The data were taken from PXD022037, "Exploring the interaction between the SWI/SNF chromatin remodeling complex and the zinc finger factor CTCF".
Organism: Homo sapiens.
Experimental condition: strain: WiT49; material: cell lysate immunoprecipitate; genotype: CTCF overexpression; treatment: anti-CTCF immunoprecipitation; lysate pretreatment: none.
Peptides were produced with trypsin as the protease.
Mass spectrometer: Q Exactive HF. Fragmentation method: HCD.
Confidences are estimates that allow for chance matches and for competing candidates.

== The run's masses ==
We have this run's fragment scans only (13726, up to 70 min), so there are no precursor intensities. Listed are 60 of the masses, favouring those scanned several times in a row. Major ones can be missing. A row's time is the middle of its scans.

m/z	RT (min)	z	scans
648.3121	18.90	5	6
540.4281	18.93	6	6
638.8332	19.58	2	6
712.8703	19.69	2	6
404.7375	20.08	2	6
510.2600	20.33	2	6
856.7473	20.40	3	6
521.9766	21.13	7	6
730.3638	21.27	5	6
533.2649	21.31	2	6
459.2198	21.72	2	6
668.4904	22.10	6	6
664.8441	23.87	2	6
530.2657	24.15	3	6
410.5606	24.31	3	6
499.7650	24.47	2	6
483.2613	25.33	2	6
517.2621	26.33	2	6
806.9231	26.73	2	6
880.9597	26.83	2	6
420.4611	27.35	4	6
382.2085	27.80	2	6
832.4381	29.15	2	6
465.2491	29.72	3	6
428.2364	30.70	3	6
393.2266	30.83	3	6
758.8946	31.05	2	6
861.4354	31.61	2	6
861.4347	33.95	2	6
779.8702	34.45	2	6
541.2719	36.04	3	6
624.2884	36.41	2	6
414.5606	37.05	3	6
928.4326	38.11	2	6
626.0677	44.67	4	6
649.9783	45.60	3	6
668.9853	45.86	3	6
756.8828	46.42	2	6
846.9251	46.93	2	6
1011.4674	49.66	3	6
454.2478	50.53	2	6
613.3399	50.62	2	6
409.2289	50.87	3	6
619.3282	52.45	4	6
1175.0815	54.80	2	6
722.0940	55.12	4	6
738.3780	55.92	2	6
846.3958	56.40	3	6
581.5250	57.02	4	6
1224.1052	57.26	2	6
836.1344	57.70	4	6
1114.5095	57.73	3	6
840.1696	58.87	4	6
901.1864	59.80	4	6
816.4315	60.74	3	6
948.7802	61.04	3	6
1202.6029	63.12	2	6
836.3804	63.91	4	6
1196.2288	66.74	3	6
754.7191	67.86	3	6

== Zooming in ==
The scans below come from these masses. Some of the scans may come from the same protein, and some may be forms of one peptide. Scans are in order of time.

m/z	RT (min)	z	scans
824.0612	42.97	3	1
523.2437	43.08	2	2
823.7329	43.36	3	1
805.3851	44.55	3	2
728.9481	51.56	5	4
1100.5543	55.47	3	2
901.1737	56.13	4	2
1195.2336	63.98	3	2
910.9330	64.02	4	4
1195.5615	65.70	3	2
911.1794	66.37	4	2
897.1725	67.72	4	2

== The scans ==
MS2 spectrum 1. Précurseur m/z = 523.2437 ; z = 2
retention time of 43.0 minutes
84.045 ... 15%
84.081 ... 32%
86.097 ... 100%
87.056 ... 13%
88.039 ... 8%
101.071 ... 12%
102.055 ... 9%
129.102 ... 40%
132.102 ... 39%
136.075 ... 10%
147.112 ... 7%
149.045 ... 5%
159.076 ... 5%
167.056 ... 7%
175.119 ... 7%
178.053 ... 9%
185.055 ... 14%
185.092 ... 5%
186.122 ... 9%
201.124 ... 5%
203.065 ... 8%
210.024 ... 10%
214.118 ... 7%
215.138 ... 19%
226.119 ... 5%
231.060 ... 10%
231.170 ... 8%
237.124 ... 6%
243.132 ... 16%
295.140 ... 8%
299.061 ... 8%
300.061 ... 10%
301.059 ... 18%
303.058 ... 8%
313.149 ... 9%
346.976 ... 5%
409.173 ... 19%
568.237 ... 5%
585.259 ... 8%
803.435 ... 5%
Explained peaks: 132.102 y1 +L, 231.170 y2 +V, 231.060 b2 +DD, 88.039 a1, 203.065 a2, 295.140 int PSQ-H2O, 313.149 int PSQ, 585.259 int PSQSAN, 84.045 Imm-Q-NH3, 86.097 Imm-L/I, 87.056 Imm-N, 101.071 Imm-Q
Candidate: DDPSQSANVL (40%) / something else (60%)
Source protein: Immunoglobulin G-binding protein A (spa, P38507, Staphylococcus aureus), a common contaminant, if the peptide is right

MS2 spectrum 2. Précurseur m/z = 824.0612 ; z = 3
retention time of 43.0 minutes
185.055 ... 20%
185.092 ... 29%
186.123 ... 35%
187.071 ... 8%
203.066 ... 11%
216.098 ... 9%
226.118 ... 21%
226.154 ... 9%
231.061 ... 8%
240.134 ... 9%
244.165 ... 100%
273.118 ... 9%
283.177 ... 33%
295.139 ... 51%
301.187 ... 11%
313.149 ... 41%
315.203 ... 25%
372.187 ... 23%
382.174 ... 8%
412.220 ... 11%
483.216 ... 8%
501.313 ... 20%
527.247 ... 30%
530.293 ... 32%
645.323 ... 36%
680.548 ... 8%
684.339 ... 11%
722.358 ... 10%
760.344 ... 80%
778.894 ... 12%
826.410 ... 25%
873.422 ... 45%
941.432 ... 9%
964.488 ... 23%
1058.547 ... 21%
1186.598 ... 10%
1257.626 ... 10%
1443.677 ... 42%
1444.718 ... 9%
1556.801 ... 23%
Explained peaks: 244.165 y2 +PK, 315.203 y3 +A, 530.293 y5 +SQ, 645.323 y6 +D, 1058.547 y9 +K(cm)LN, 1186.598 y10 +Q, 1257.626 y11 +A, 722.358 y13²⁺ +GE, 1556.801 y14 +L, 778.894 y14²⁺, 964.488 y18²⁺, 231.061 b2 +DD, 226.154 y2-H2O, 203.066 a2, 273.118 int SAN, 295.139 int PSQ-H2O, 313.149 int PSQ, 372.187 int SANV
Candidate: DDPSQSANVLGEAQK(cm)LNDSQAPK (70%) / something else (30%)
Source protein: Immunoglobulin G-binding protein A (spa, P38507, Staphylococcus aureus), a common contaminant, if the peptide is right

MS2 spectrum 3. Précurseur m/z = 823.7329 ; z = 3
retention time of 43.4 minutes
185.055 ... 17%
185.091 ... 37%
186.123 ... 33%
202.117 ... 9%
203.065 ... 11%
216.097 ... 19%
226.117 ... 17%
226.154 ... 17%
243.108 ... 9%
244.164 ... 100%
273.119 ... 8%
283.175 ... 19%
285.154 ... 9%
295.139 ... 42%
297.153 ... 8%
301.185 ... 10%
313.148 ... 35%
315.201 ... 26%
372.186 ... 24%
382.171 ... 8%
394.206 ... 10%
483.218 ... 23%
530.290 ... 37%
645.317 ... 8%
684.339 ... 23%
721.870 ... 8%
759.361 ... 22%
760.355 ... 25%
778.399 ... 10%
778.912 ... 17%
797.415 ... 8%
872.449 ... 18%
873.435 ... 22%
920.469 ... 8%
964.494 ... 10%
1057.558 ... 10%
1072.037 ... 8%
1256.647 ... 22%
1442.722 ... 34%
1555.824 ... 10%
Explained peaks: 244.164 y2 +PK, 315.201 y3 +A, 530.290 y5 +SQ, 645.317 y6 +D, 759.361 y7 +N, 872.449 y8 +L, 1057.558 y9 +K(cam), 1256.647 y11 +AQ, 1442.722 y13 +GE, 721.870 y13²⁺, 1555.824 y14 +L, 778.399 y14²⁺, 920.469 y17²⁺ +ANV, 226.154 y2-H2O, 684.339 y12-H2O²⁺, 203.065 a2, 185.091 int PS, 216.097 int SQ, 273.119 int SAN, 285.154 int ANV, 295.139 int PSQ-H2O, 297.153 int QAP, 313.148 int PSQ, 372.186 int SANV
Candidate: DDPSQSANVLGEAQK(cam)LNDSQAPK (90%)
Source protein: Immunoglobulin G-binding protein A (spa, P38507, Staphylococcus aureus), a common contaminant

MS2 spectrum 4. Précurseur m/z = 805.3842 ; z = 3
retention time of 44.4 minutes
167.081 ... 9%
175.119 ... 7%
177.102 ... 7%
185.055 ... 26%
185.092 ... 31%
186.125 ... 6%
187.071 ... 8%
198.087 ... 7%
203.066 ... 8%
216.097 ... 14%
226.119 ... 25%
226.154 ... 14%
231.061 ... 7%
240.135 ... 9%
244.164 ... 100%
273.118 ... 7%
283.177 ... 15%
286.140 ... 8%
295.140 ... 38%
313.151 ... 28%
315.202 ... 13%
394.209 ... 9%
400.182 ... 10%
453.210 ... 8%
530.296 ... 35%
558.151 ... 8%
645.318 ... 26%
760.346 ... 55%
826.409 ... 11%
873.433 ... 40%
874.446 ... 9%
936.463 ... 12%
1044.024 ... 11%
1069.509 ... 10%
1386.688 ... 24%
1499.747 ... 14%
Compared with scan 3, this peptide measures about 55.05 Da lighter. Recurring here: that scan's y2, y3, y5 and y6.
Explained peaks: 244.164 y2 +PK, 315.202 y3 +A, 530.296 y5 +SQ, 645.318 y6 +D, 760.346 y7 +N(deam), 873.433 y8 +L, 1386.688 y13, 1499.747 y14 +L, 936.463 y18²⁺, 1044.024 y20²⁺ +SQ, 231.061 b2 +DD, 226.154 y2-H2O, 203.066 a2, 167.081 int PS-H2O, 185.092 int PS, 187.071 int AN(deam), 198.087 int SQ-H2O, 216.097 int SQ, 286.140 int AN(deam)V, 295.140 int PSQ-H2O, 313.151 int PSQ, 400.182 int PSQS
Candidate: DDPSQSAN(deam)VLGEAQKLN(deam)DSQAPK (85%) / something else (15%)
Source protein: Immunoglobulin G-binding protein A (spa, P38507, Staphylococcus aureus), a common contaminant

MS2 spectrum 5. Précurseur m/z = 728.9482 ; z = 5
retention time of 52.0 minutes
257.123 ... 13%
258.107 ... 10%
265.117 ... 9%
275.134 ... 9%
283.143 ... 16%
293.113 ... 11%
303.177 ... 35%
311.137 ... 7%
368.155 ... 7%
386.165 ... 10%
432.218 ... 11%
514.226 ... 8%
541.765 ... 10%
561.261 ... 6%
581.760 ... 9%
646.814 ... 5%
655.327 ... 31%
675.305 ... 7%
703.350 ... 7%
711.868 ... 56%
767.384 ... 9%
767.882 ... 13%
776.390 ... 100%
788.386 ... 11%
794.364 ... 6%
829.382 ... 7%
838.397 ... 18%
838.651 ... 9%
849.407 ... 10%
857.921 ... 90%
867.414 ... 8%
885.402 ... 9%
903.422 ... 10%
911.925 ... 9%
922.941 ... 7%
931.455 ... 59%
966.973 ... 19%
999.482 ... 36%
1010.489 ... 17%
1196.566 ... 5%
Explained peaks: nothing assigned
Candidate: no reliable match

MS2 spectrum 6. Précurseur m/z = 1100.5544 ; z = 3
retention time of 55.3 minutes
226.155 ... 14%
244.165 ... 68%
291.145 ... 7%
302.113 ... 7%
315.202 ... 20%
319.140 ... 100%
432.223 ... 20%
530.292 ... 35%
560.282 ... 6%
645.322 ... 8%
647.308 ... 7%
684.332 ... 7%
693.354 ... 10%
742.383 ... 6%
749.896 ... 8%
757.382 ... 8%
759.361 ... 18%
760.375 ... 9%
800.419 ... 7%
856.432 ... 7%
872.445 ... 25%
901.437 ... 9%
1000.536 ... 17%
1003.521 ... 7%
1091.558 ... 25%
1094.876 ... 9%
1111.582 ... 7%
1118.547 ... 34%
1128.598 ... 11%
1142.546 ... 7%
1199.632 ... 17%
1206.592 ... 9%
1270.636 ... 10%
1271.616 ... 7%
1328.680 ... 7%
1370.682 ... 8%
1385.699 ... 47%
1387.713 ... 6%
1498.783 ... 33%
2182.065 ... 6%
Against scan 3, the neutral mass is about 830.46 Da heavier. The peaks in common include scan 3's y2, y3, y5, y6, y7 and y8.
Explained peaks: 244.165 y2 +PK, 315.202 y3 +A, 530.292 y5 +SQ, 645.322 y6 +D, 759.361 y7 +N, 872.445 y8 +L, 1000.536 y9 +K, 1128.598 y10 +Q, 1199.632 y11 +A, 1328.680 y12 +E, 1385.699 y13 +G, 693.354 y13²⁺, 1498.783 y14 +L, 749.896 y14²⁺, 1091.558 y21²⁺, 1206.592 y23²⁺ +DD, 1270.636 y24²⁺ +K, 1370.682 y26²⁺ +SL, 319.140 b3 +NGF, 432.223 b4 +I, 560.282 b5 +Q, 647.308 b6 +S, 1003.521 b9 +LKD, 1118.547 b10 +D, 901.437 b17²⁺, 226.155 y2-H2O, 1111.582 y10-NH3, 302.113 b3-NH3, 742.383 b7-H2O, 291.145 a3, 1094.876 precursor-NH3³⁺
Candidate: NGFIQSLKDDPSQSANVLGEAQKLNDSQAPK (99%)
Source protein: Immunoglobulin G-binding protein A (spa, P38507, Staphylococcus aureus), a common contaminant

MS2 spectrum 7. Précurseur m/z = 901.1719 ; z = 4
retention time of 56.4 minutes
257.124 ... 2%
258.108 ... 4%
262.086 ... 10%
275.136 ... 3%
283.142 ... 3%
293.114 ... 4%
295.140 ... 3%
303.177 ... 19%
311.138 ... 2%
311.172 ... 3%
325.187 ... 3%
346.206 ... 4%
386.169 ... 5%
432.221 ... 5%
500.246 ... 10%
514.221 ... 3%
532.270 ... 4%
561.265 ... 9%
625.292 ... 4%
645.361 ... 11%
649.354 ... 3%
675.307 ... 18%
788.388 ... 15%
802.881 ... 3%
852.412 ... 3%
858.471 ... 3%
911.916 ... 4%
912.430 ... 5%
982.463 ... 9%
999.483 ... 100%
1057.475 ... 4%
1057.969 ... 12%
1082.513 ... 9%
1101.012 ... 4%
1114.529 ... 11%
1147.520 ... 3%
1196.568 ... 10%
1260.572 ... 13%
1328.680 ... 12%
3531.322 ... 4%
Explained peaks: 303.177 y2 +QR, 432.221 y3 +E, 561.265 y4 +E, 675.307 y5 +N, 788.388 y6 +L, 999.483 y8 +PN, 500.246 y8²⁺, 258.108 b3 +ADA, 386.169 b4 +Q, 514.221 b5 +Q, 1260.572 b11, 802.881 b14²⁺ +Q(deam)QS, 911.916 b16²⁺ +AF, 1057.969 b18²⁺ +YE, 1114.529 b19²⁺ +I, 982.463 y8-NH3, 1196.568 y10-CH4SO, 257.124 int QQ, 262.086 int NM(ox), 283.142 int FY-CO, 293.114 int YE, 311.138 int FY, 325.187 int PNL
Candidate: ADAQQNKFNKDQ(deam)QSAFYEILNM(ox)PNLNEEQR selected as M+1 (90%)
Source protein: Immunoglobulin G-binding protein A (spa, P38507, Staphylococcus aureus), a common contaminant

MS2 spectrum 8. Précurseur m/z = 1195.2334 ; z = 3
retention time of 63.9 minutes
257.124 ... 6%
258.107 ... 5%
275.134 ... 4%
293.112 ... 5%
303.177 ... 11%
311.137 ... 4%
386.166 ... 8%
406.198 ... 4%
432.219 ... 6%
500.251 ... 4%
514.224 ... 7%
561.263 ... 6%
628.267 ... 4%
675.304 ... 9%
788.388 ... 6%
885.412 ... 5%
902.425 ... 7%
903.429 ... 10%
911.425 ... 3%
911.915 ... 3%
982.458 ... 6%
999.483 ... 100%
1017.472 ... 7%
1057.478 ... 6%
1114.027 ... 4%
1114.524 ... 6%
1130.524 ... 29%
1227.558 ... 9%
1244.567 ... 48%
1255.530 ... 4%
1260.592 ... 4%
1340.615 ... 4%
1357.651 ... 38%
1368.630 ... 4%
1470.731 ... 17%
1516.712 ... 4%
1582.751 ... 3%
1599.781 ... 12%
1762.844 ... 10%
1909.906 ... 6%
Explained peaks: 303.177 y2 +QR, 432.219 y3 +E, 561.263 y4 +E, 675.304 y5 +N, 788.388 y6 +L, 902.425 y7 +N, 999.483 y8 +P, 500.251 y8²⁺, 1130.524 y9 +M, 1244.567 y10 +N, 1357.651 y11 +L, 1470.731 y12 +I, 1599.781 y13 +E, 1762.844 y14 +Y, 1909.906 y15 +F, 258.107 b3 +ADA, 386.166 b4 +Q, 514.224 b5 +Q, 628.267 b6 +N, 903.429 b8 +KF, 1017.472 b9 +N, 1260.592 b11 +KD, 1516.712 b13 +QQ, 911.425 b16²⁺ +SAF, 1057.478 b18²⁺ +YE, 1114.027 b19²⁺ +I, 982.458 y8-NH3, 1340.615 y11-NH3, 1582.751 y13-NH3, 885.412 b8-H2O, 257.124 int QQ, 293.112 int YE, 311.137 int FY, 406.198 int YEI, 1114.524 b19²⁺ M+1
Candidate: ADAQQNKFNKDQQSAFYEILNMPNLNEEQR (99%)
Source protein: Immunoglobulin G-binding protein A (spa, P38507, Staphylococcus aureus), a common contaminant

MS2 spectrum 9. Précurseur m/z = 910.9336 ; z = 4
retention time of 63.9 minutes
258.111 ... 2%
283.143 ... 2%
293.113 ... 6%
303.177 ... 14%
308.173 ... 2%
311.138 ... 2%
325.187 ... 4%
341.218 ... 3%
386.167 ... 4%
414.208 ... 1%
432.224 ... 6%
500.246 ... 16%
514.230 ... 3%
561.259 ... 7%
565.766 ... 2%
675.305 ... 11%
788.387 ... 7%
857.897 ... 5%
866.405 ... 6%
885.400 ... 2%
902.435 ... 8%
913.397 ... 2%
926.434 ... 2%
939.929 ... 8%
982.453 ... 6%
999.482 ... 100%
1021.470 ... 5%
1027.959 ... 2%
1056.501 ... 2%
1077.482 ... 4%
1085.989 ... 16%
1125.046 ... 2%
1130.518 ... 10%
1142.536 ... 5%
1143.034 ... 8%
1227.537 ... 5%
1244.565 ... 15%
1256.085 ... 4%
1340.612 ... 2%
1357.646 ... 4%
Explained peaks: 303.177 y2 +QR, 432.224 y3 +E, 561.259 y4 +E, 675.305 y5 +N, 788.387 y6 +L, 902.435 y7 +N, 999.482 y8 +P, 500.246 y8²⁺, 1130.518 y9 +M, 565.766 y9²⁺, 1244.565 y10 +N, 1357.646 y11 +L, 258.111 b3 +ADA, 386.167 b4 +Q, 514.230 b5 +Q, 866.405 b15²⁺, 939.929 b16²⁺ +F, 1021.470 b17²⁺ +Y, 1085.989 b18²⁺ +E, 1142.536 b19²⁺ +I, 1256.085 b21²⁺ +LN, 414.208 y3-H2O, 885.400 y7-NH3, 982.453 y8-NH3, 1227.537 y10-NH3, 1340.612 y11-NH3, 857.897 b15-NH3²⁺, 1077.482 b18-NH3²⁺, 283.143 int FY-CO, 293.113 int YE, 311.138 int FY, 325.187 int PNL, 341.218 int ILN, 1143.034 b19²⁺ M+1
Candidate: ADAQQNK(cam)FNKDQQSAFYEILNMPNLNEEQR (30%) / ADAQQNKFNK(cam)DQQSAFYEILNMPNLNEEQR (30%) / ADAQQNKFNKD(cam)QQSAFYEILNMPNLNEEQR (10%) / something else (30%)
The site of the modification is ambiguous.
Source protein: Immunoglobulin G-binding protein A (spa, P38507, Staphylococcus aureus), a common contaminant, if the peptide is right

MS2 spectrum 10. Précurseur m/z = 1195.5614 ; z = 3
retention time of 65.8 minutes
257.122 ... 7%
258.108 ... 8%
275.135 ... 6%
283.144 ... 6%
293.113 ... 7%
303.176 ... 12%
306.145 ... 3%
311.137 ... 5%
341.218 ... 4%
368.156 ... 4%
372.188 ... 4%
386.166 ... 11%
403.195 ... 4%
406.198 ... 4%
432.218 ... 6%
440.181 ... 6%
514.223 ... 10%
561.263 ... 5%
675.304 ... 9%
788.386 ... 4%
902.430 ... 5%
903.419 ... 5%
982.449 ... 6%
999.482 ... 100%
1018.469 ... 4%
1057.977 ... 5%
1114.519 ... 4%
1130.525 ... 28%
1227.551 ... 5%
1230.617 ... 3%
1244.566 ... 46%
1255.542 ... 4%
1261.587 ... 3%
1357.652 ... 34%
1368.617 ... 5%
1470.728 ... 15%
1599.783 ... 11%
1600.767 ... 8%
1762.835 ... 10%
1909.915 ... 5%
Compared with scan 8, this peptide measures about 0.98 Da heavier. The peaks in common include scan 8's y8, y9, y10, y11, y12, y13, y14 and y15. Shifted by that mass, divided by the ion's charge: scan 8's b9 to 1018.469, b11 to 1261.587, b18²⁺ to 1057.977, b19²⁺ to 1114.519.
Explained peaks: 303.176 y2 +QR, 432.218 y3 +E, 561.263 y4 +E, 675.304 y5 +N, 788.386 y6 +L, 902.430 y7 +N, 999.482 y8 +P, 1130.525 y9 +M, 1244.566 y10 +N, 1357.652 y11 +L, 1470.728 y12 +I, 1599.783 y13 +E, 1762.835 y14 +Y, 1909.915 y15 +F, 258.108 b3 +ADA, 386.166 b4 +Q, 514.223 b5 +Q, 903.419 b8 +NKF, 1018.469 b9 +N(deam), 1261.587 b11 +KD, 1057.977 b18²⁺, 1114.519 b19²⁺ +I, 982.449 y8-NH3, 1227.551 y10-NH3, 368.156 b4-H2O, 257.122 int QQ, 283.144 int FY-CO, 293.113 int YE, 306.145 int SAF, 311.137 int FY, 341.218 int ILN, 372.188 int KDQ, 406.198 int YEI, 440.181 int FYE
Candidate: ADAQQNKFN(deam)KDQQSAFYEILNMPNLNEEQR (60%) / ADAQQN(deam)KFNKDQQSAFYEILNMPNLNEEQR (20%) / something else (20%)
The site of the modification is ambiguous.
Source protein: Immunoglobulin G-binding protein A (spa, P38507, Staphylococcus aureus), a common contaminant, if the peptide is right

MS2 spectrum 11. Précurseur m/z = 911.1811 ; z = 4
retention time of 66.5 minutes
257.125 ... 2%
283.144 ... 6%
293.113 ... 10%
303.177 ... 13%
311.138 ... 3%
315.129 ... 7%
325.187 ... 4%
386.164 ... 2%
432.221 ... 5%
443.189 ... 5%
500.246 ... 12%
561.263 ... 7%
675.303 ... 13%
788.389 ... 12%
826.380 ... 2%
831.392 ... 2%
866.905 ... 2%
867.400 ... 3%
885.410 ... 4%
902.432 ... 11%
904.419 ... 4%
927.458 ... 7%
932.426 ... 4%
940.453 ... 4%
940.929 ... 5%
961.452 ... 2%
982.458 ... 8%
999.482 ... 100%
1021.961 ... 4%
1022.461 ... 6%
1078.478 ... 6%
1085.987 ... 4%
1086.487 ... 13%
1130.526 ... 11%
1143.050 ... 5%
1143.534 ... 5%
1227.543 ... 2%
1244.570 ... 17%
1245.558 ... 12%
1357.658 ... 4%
Against scan 8, this peptide measures about 58.02 Da heavier. Recurring here: that scan's y5, y6, y7, y8, y8²⁺, y9, y10 and y11. Moved by the same mass, divided by the ion's charge: that scan's b8 to 961.452, b18²⁺ to 1086.487.
Explained peaks: 303.177 y2 +QR, 432.221 y3 +E, 561.263 y4 +E, 675.303 y5 +N, 788.389 y6 +L, 902.432 y7 +N, 999.482 y8 +P, 500.246 y8²⁺, 1130.526 y9 +M, 1244.570 y10 +N, 1357.658 y11 +L, 386.164 b4, 961.452 b8, 831.392 b14²⁺, 866.905 b15²⁺ +A, 1021.961 b17²⁺ +FY, 1086.487 b18²⁺ +E, 885.410 y7-NH3, 982.458 y8-NH3, 1227.543 y10-NH3, 257.125 int QQ, 283.144 int FY-CO, 293.113 int YE, 311.138 int FY, 315.129 int DAQ, 325.187 int PNL, 443.189 int DAQQ, 867.400 b15²⁺ M+1, 1022.461 b17²⁺ M+1
Candidate: ADAQQNK(cm)FNKDQQSAFYEILNMPNLNEEQR (55%) / ADAQQNKFNK(cm)DQQSAFYEILNMPNLNEEQR (15%) / something else (30%)
The site of the modification is ambiguous.
Source protein: Immunoglobulin G-binding protein A (spa, P38507, Staphylococcus aureus), a common contaminant, if the peptide is right

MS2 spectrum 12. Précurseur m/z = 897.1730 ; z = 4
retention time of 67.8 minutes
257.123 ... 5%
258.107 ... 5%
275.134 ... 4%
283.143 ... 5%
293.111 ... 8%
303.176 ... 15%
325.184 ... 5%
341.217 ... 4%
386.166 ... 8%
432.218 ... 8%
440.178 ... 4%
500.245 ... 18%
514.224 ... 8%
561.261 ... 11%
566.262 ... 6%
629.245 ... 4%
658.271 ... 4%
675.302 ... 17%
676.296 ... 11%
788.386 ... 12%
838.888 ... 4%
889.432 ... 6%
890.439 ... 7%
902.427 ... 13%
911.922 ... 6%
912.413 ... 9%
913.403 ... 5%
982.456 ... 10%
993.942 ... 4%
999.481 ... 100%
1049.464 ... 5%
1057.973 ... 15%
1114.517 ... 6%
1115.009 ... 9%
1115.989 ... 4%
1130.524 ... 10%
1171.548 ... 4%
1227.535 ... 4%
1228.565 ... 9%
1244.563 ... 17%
Explained peaks: 303.176 y2 +QR, 432.218 y3 +E, 561.261 y4 +E, 675.302 y5 +N, 788.386 y6 +L, 902.427 y7 +N, 999.481 y8 +P, 500.245 y8²⁺, 1130.524 y9 +M, 1244.563 y10 +N, 258.107 b3 +ADA, 386.166 b4 +Q, 514.224 b5 +Q, 629.245 b6 +N(deam), 912.413 b16²⁺, 993.942 b17²⁺ +Y, 1115.009 b19²⁺ +EI, 1171.548 b20²⁺ +L, 1228.565 b21²⁺ +N, 658.271 y5-NH3, 982.456 y8-NH3, 1227.535 y10-NH3, 1049.464 b18-H2O²⁺, 257.123 int QQ, 293.111 int YE, 325.184 int PNL, 341.217 int ILN, 440.178 int FYE
Candidate: ADAQQN(deam)KFN(deam)KDQQSAFYEILNMPNLNEEQR (35%) / ADAQQN(deam)KFNKDQQSAFYEILNMPNLNEEQR selected as M+1 (20%) / ADAQQN(deam)KFNKDQQ(deam)SAFYEILNMPNLNEEQR (15%) / ADAQQN(deam)KFNKDQ(deam)QSAFYEILNMPNLNEEQR (15%) / something else (15%)
Source protein: Immunoglobulin G-binding protein A (spa, P38507, Staphylococcus aureus), a common contaminant, if the peptide is right

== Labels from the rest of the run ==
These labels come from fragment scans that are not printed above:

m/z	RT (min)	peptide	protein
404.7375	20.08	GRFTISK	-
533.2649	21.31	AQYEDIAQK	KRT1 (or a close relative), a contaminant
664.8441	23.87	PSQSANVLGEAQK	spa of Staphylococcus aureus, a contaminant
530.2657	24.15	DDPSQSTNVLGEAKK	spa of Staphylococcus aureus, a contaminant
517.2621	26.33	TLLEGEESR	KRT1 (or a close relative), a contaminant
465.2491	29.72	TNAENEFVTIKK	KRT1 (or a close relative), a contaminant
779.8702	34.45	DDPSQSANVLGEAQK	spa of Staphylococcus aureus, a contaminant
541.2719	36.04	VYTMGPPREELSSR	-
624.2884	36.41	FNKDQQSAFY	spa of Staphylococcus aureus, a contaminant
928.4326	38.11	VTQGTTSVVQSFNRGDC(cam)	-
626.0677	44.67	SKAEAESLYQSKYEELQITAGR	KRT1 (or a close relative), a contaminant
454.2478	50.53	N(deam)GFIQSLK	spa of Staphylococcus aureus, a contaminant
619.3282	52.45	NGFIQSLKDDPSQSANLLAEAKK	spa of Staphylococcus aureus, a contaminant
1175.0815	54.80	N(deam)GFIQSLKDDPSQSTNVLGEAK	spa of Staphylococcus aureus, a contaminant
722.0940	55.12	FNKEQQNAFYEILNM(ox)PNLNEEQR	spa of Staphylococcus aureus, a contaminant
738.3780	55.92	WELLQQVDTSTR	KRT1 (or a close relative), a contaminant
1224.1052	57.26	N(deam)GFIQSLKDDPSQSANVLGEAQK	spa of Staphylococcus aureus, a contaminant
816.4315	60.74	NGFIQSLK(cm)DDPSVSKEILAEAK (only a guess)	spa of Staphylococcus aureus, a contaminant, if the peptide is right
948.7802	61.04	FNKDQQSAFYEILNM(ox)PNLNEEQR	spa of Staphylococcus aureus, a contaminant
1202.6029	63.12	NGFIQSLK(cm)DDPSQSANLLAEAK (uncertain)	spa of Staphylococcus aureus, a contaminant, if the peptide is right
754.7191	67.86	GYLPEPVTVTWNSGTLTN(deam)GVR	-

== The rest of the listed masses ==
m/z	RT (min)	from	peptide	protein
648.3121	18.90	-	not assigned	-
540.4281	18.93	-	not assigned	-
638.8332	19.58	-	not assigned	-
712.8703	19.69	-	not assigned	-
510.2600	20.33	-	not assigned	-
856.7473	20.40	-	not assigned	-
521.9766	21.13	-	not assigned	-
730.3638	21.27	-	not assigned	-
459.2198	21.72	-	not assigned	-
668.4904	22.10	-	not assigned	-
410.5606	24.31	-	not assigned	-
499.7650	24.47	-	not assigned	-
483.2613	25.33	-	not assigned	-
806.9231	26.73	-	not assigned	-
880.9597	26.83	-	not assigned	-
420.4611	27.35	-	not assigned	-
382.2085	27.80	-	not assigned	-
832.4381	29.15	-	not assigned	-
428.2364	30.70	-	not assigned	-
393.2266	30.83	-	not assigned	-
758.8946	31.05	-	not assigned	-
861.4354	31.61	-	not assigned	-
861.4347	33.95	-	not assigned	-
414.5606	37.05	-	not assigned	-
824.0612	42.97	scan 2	DDPSQSANVLGEAQK(cm)LNDSQAPK (uncertain)	spa of Staphylococcus aureus, a contaminant, if the peptide is right
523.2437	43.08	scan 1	DDPSQSANVL (only a guess)	spa of Staphylococcus aureus, a contaminant, if the peptide is right
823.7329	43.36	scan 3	DDPSQSANVLGEAQK(cam)LNDSQAPK	spa of Staphylococcus aureus, a contaminant
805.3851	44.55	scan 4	DDPSQSAN(deam)VLGEAQKLN(deam)DSQAPK	spa of Staphylococcus aureus, a contaminant
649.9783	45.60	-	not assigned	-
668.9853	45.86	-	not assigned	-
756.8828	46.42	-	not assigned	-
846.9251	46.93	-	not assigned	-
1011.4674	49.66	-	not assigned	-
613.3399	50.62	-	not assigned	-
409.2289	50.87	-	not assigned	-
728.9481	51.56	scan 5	not assigned	-
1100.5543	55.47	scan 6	NGFIQSLKDDPSQSANVLGEAQKLNDSQAPK	spa of Staphylococcus aureus, a contaminant
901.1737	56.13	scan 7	ADAQQNKFNKDQ(deam)QSAFYEILNM(ox)PNLNEEQR selected as M+1	spa of Staphylococcus aureus, a contaminant
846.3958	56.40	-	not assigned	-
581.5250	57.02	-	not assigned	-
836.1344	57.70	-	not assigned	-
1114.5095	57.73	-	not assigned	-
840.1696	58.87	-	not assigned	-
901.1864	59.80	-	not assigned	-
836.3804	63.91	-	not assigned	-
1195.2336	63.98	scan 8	ADAQQNKFNKDQQSAFYEILNMPNLNEEQR	spa of Staphylococcus aureus, a contaminant
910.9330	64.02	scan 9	ADAQQNK(cam)FNKDQQSAFYEILNMPNLNEEQR (only a guess)	spa of Staphylococcus aureus, a contaminant, if the peptide is right
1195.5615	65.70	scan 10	ADAQQNKFN(deam)KDQQSAFYEILNMPNLNEEQR (uncertain)	spa of Staphylococcus aureus, a contaminant, if the peptide is right
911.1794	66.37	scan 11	ADAQQNK(cm)FNKDQQSAFYEILNMPNLNEEQR (uncertain)	spa of Staphylococcus aureus, a contaminant, if the peptide is right
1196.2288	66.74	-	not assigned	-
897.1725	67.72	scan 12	ADAQQN(deam)KFN(deam)KDQQSAFYEILNMPNLNEEQR (only a guess)	spa of Staphylococcus aureus, a contaminant, if the peptide is right

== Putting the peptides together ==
- Scans 3, 4, 6, 7 and 8: 3 peptides of Immunoglobulin G-binding protein A (spa, P38507, Staphylococcus aureus), a common contaminant. These scans cover residues 62-122 of its 508 residues. Scans 1, 2, 9, 10, 11 and 12 may belong here too.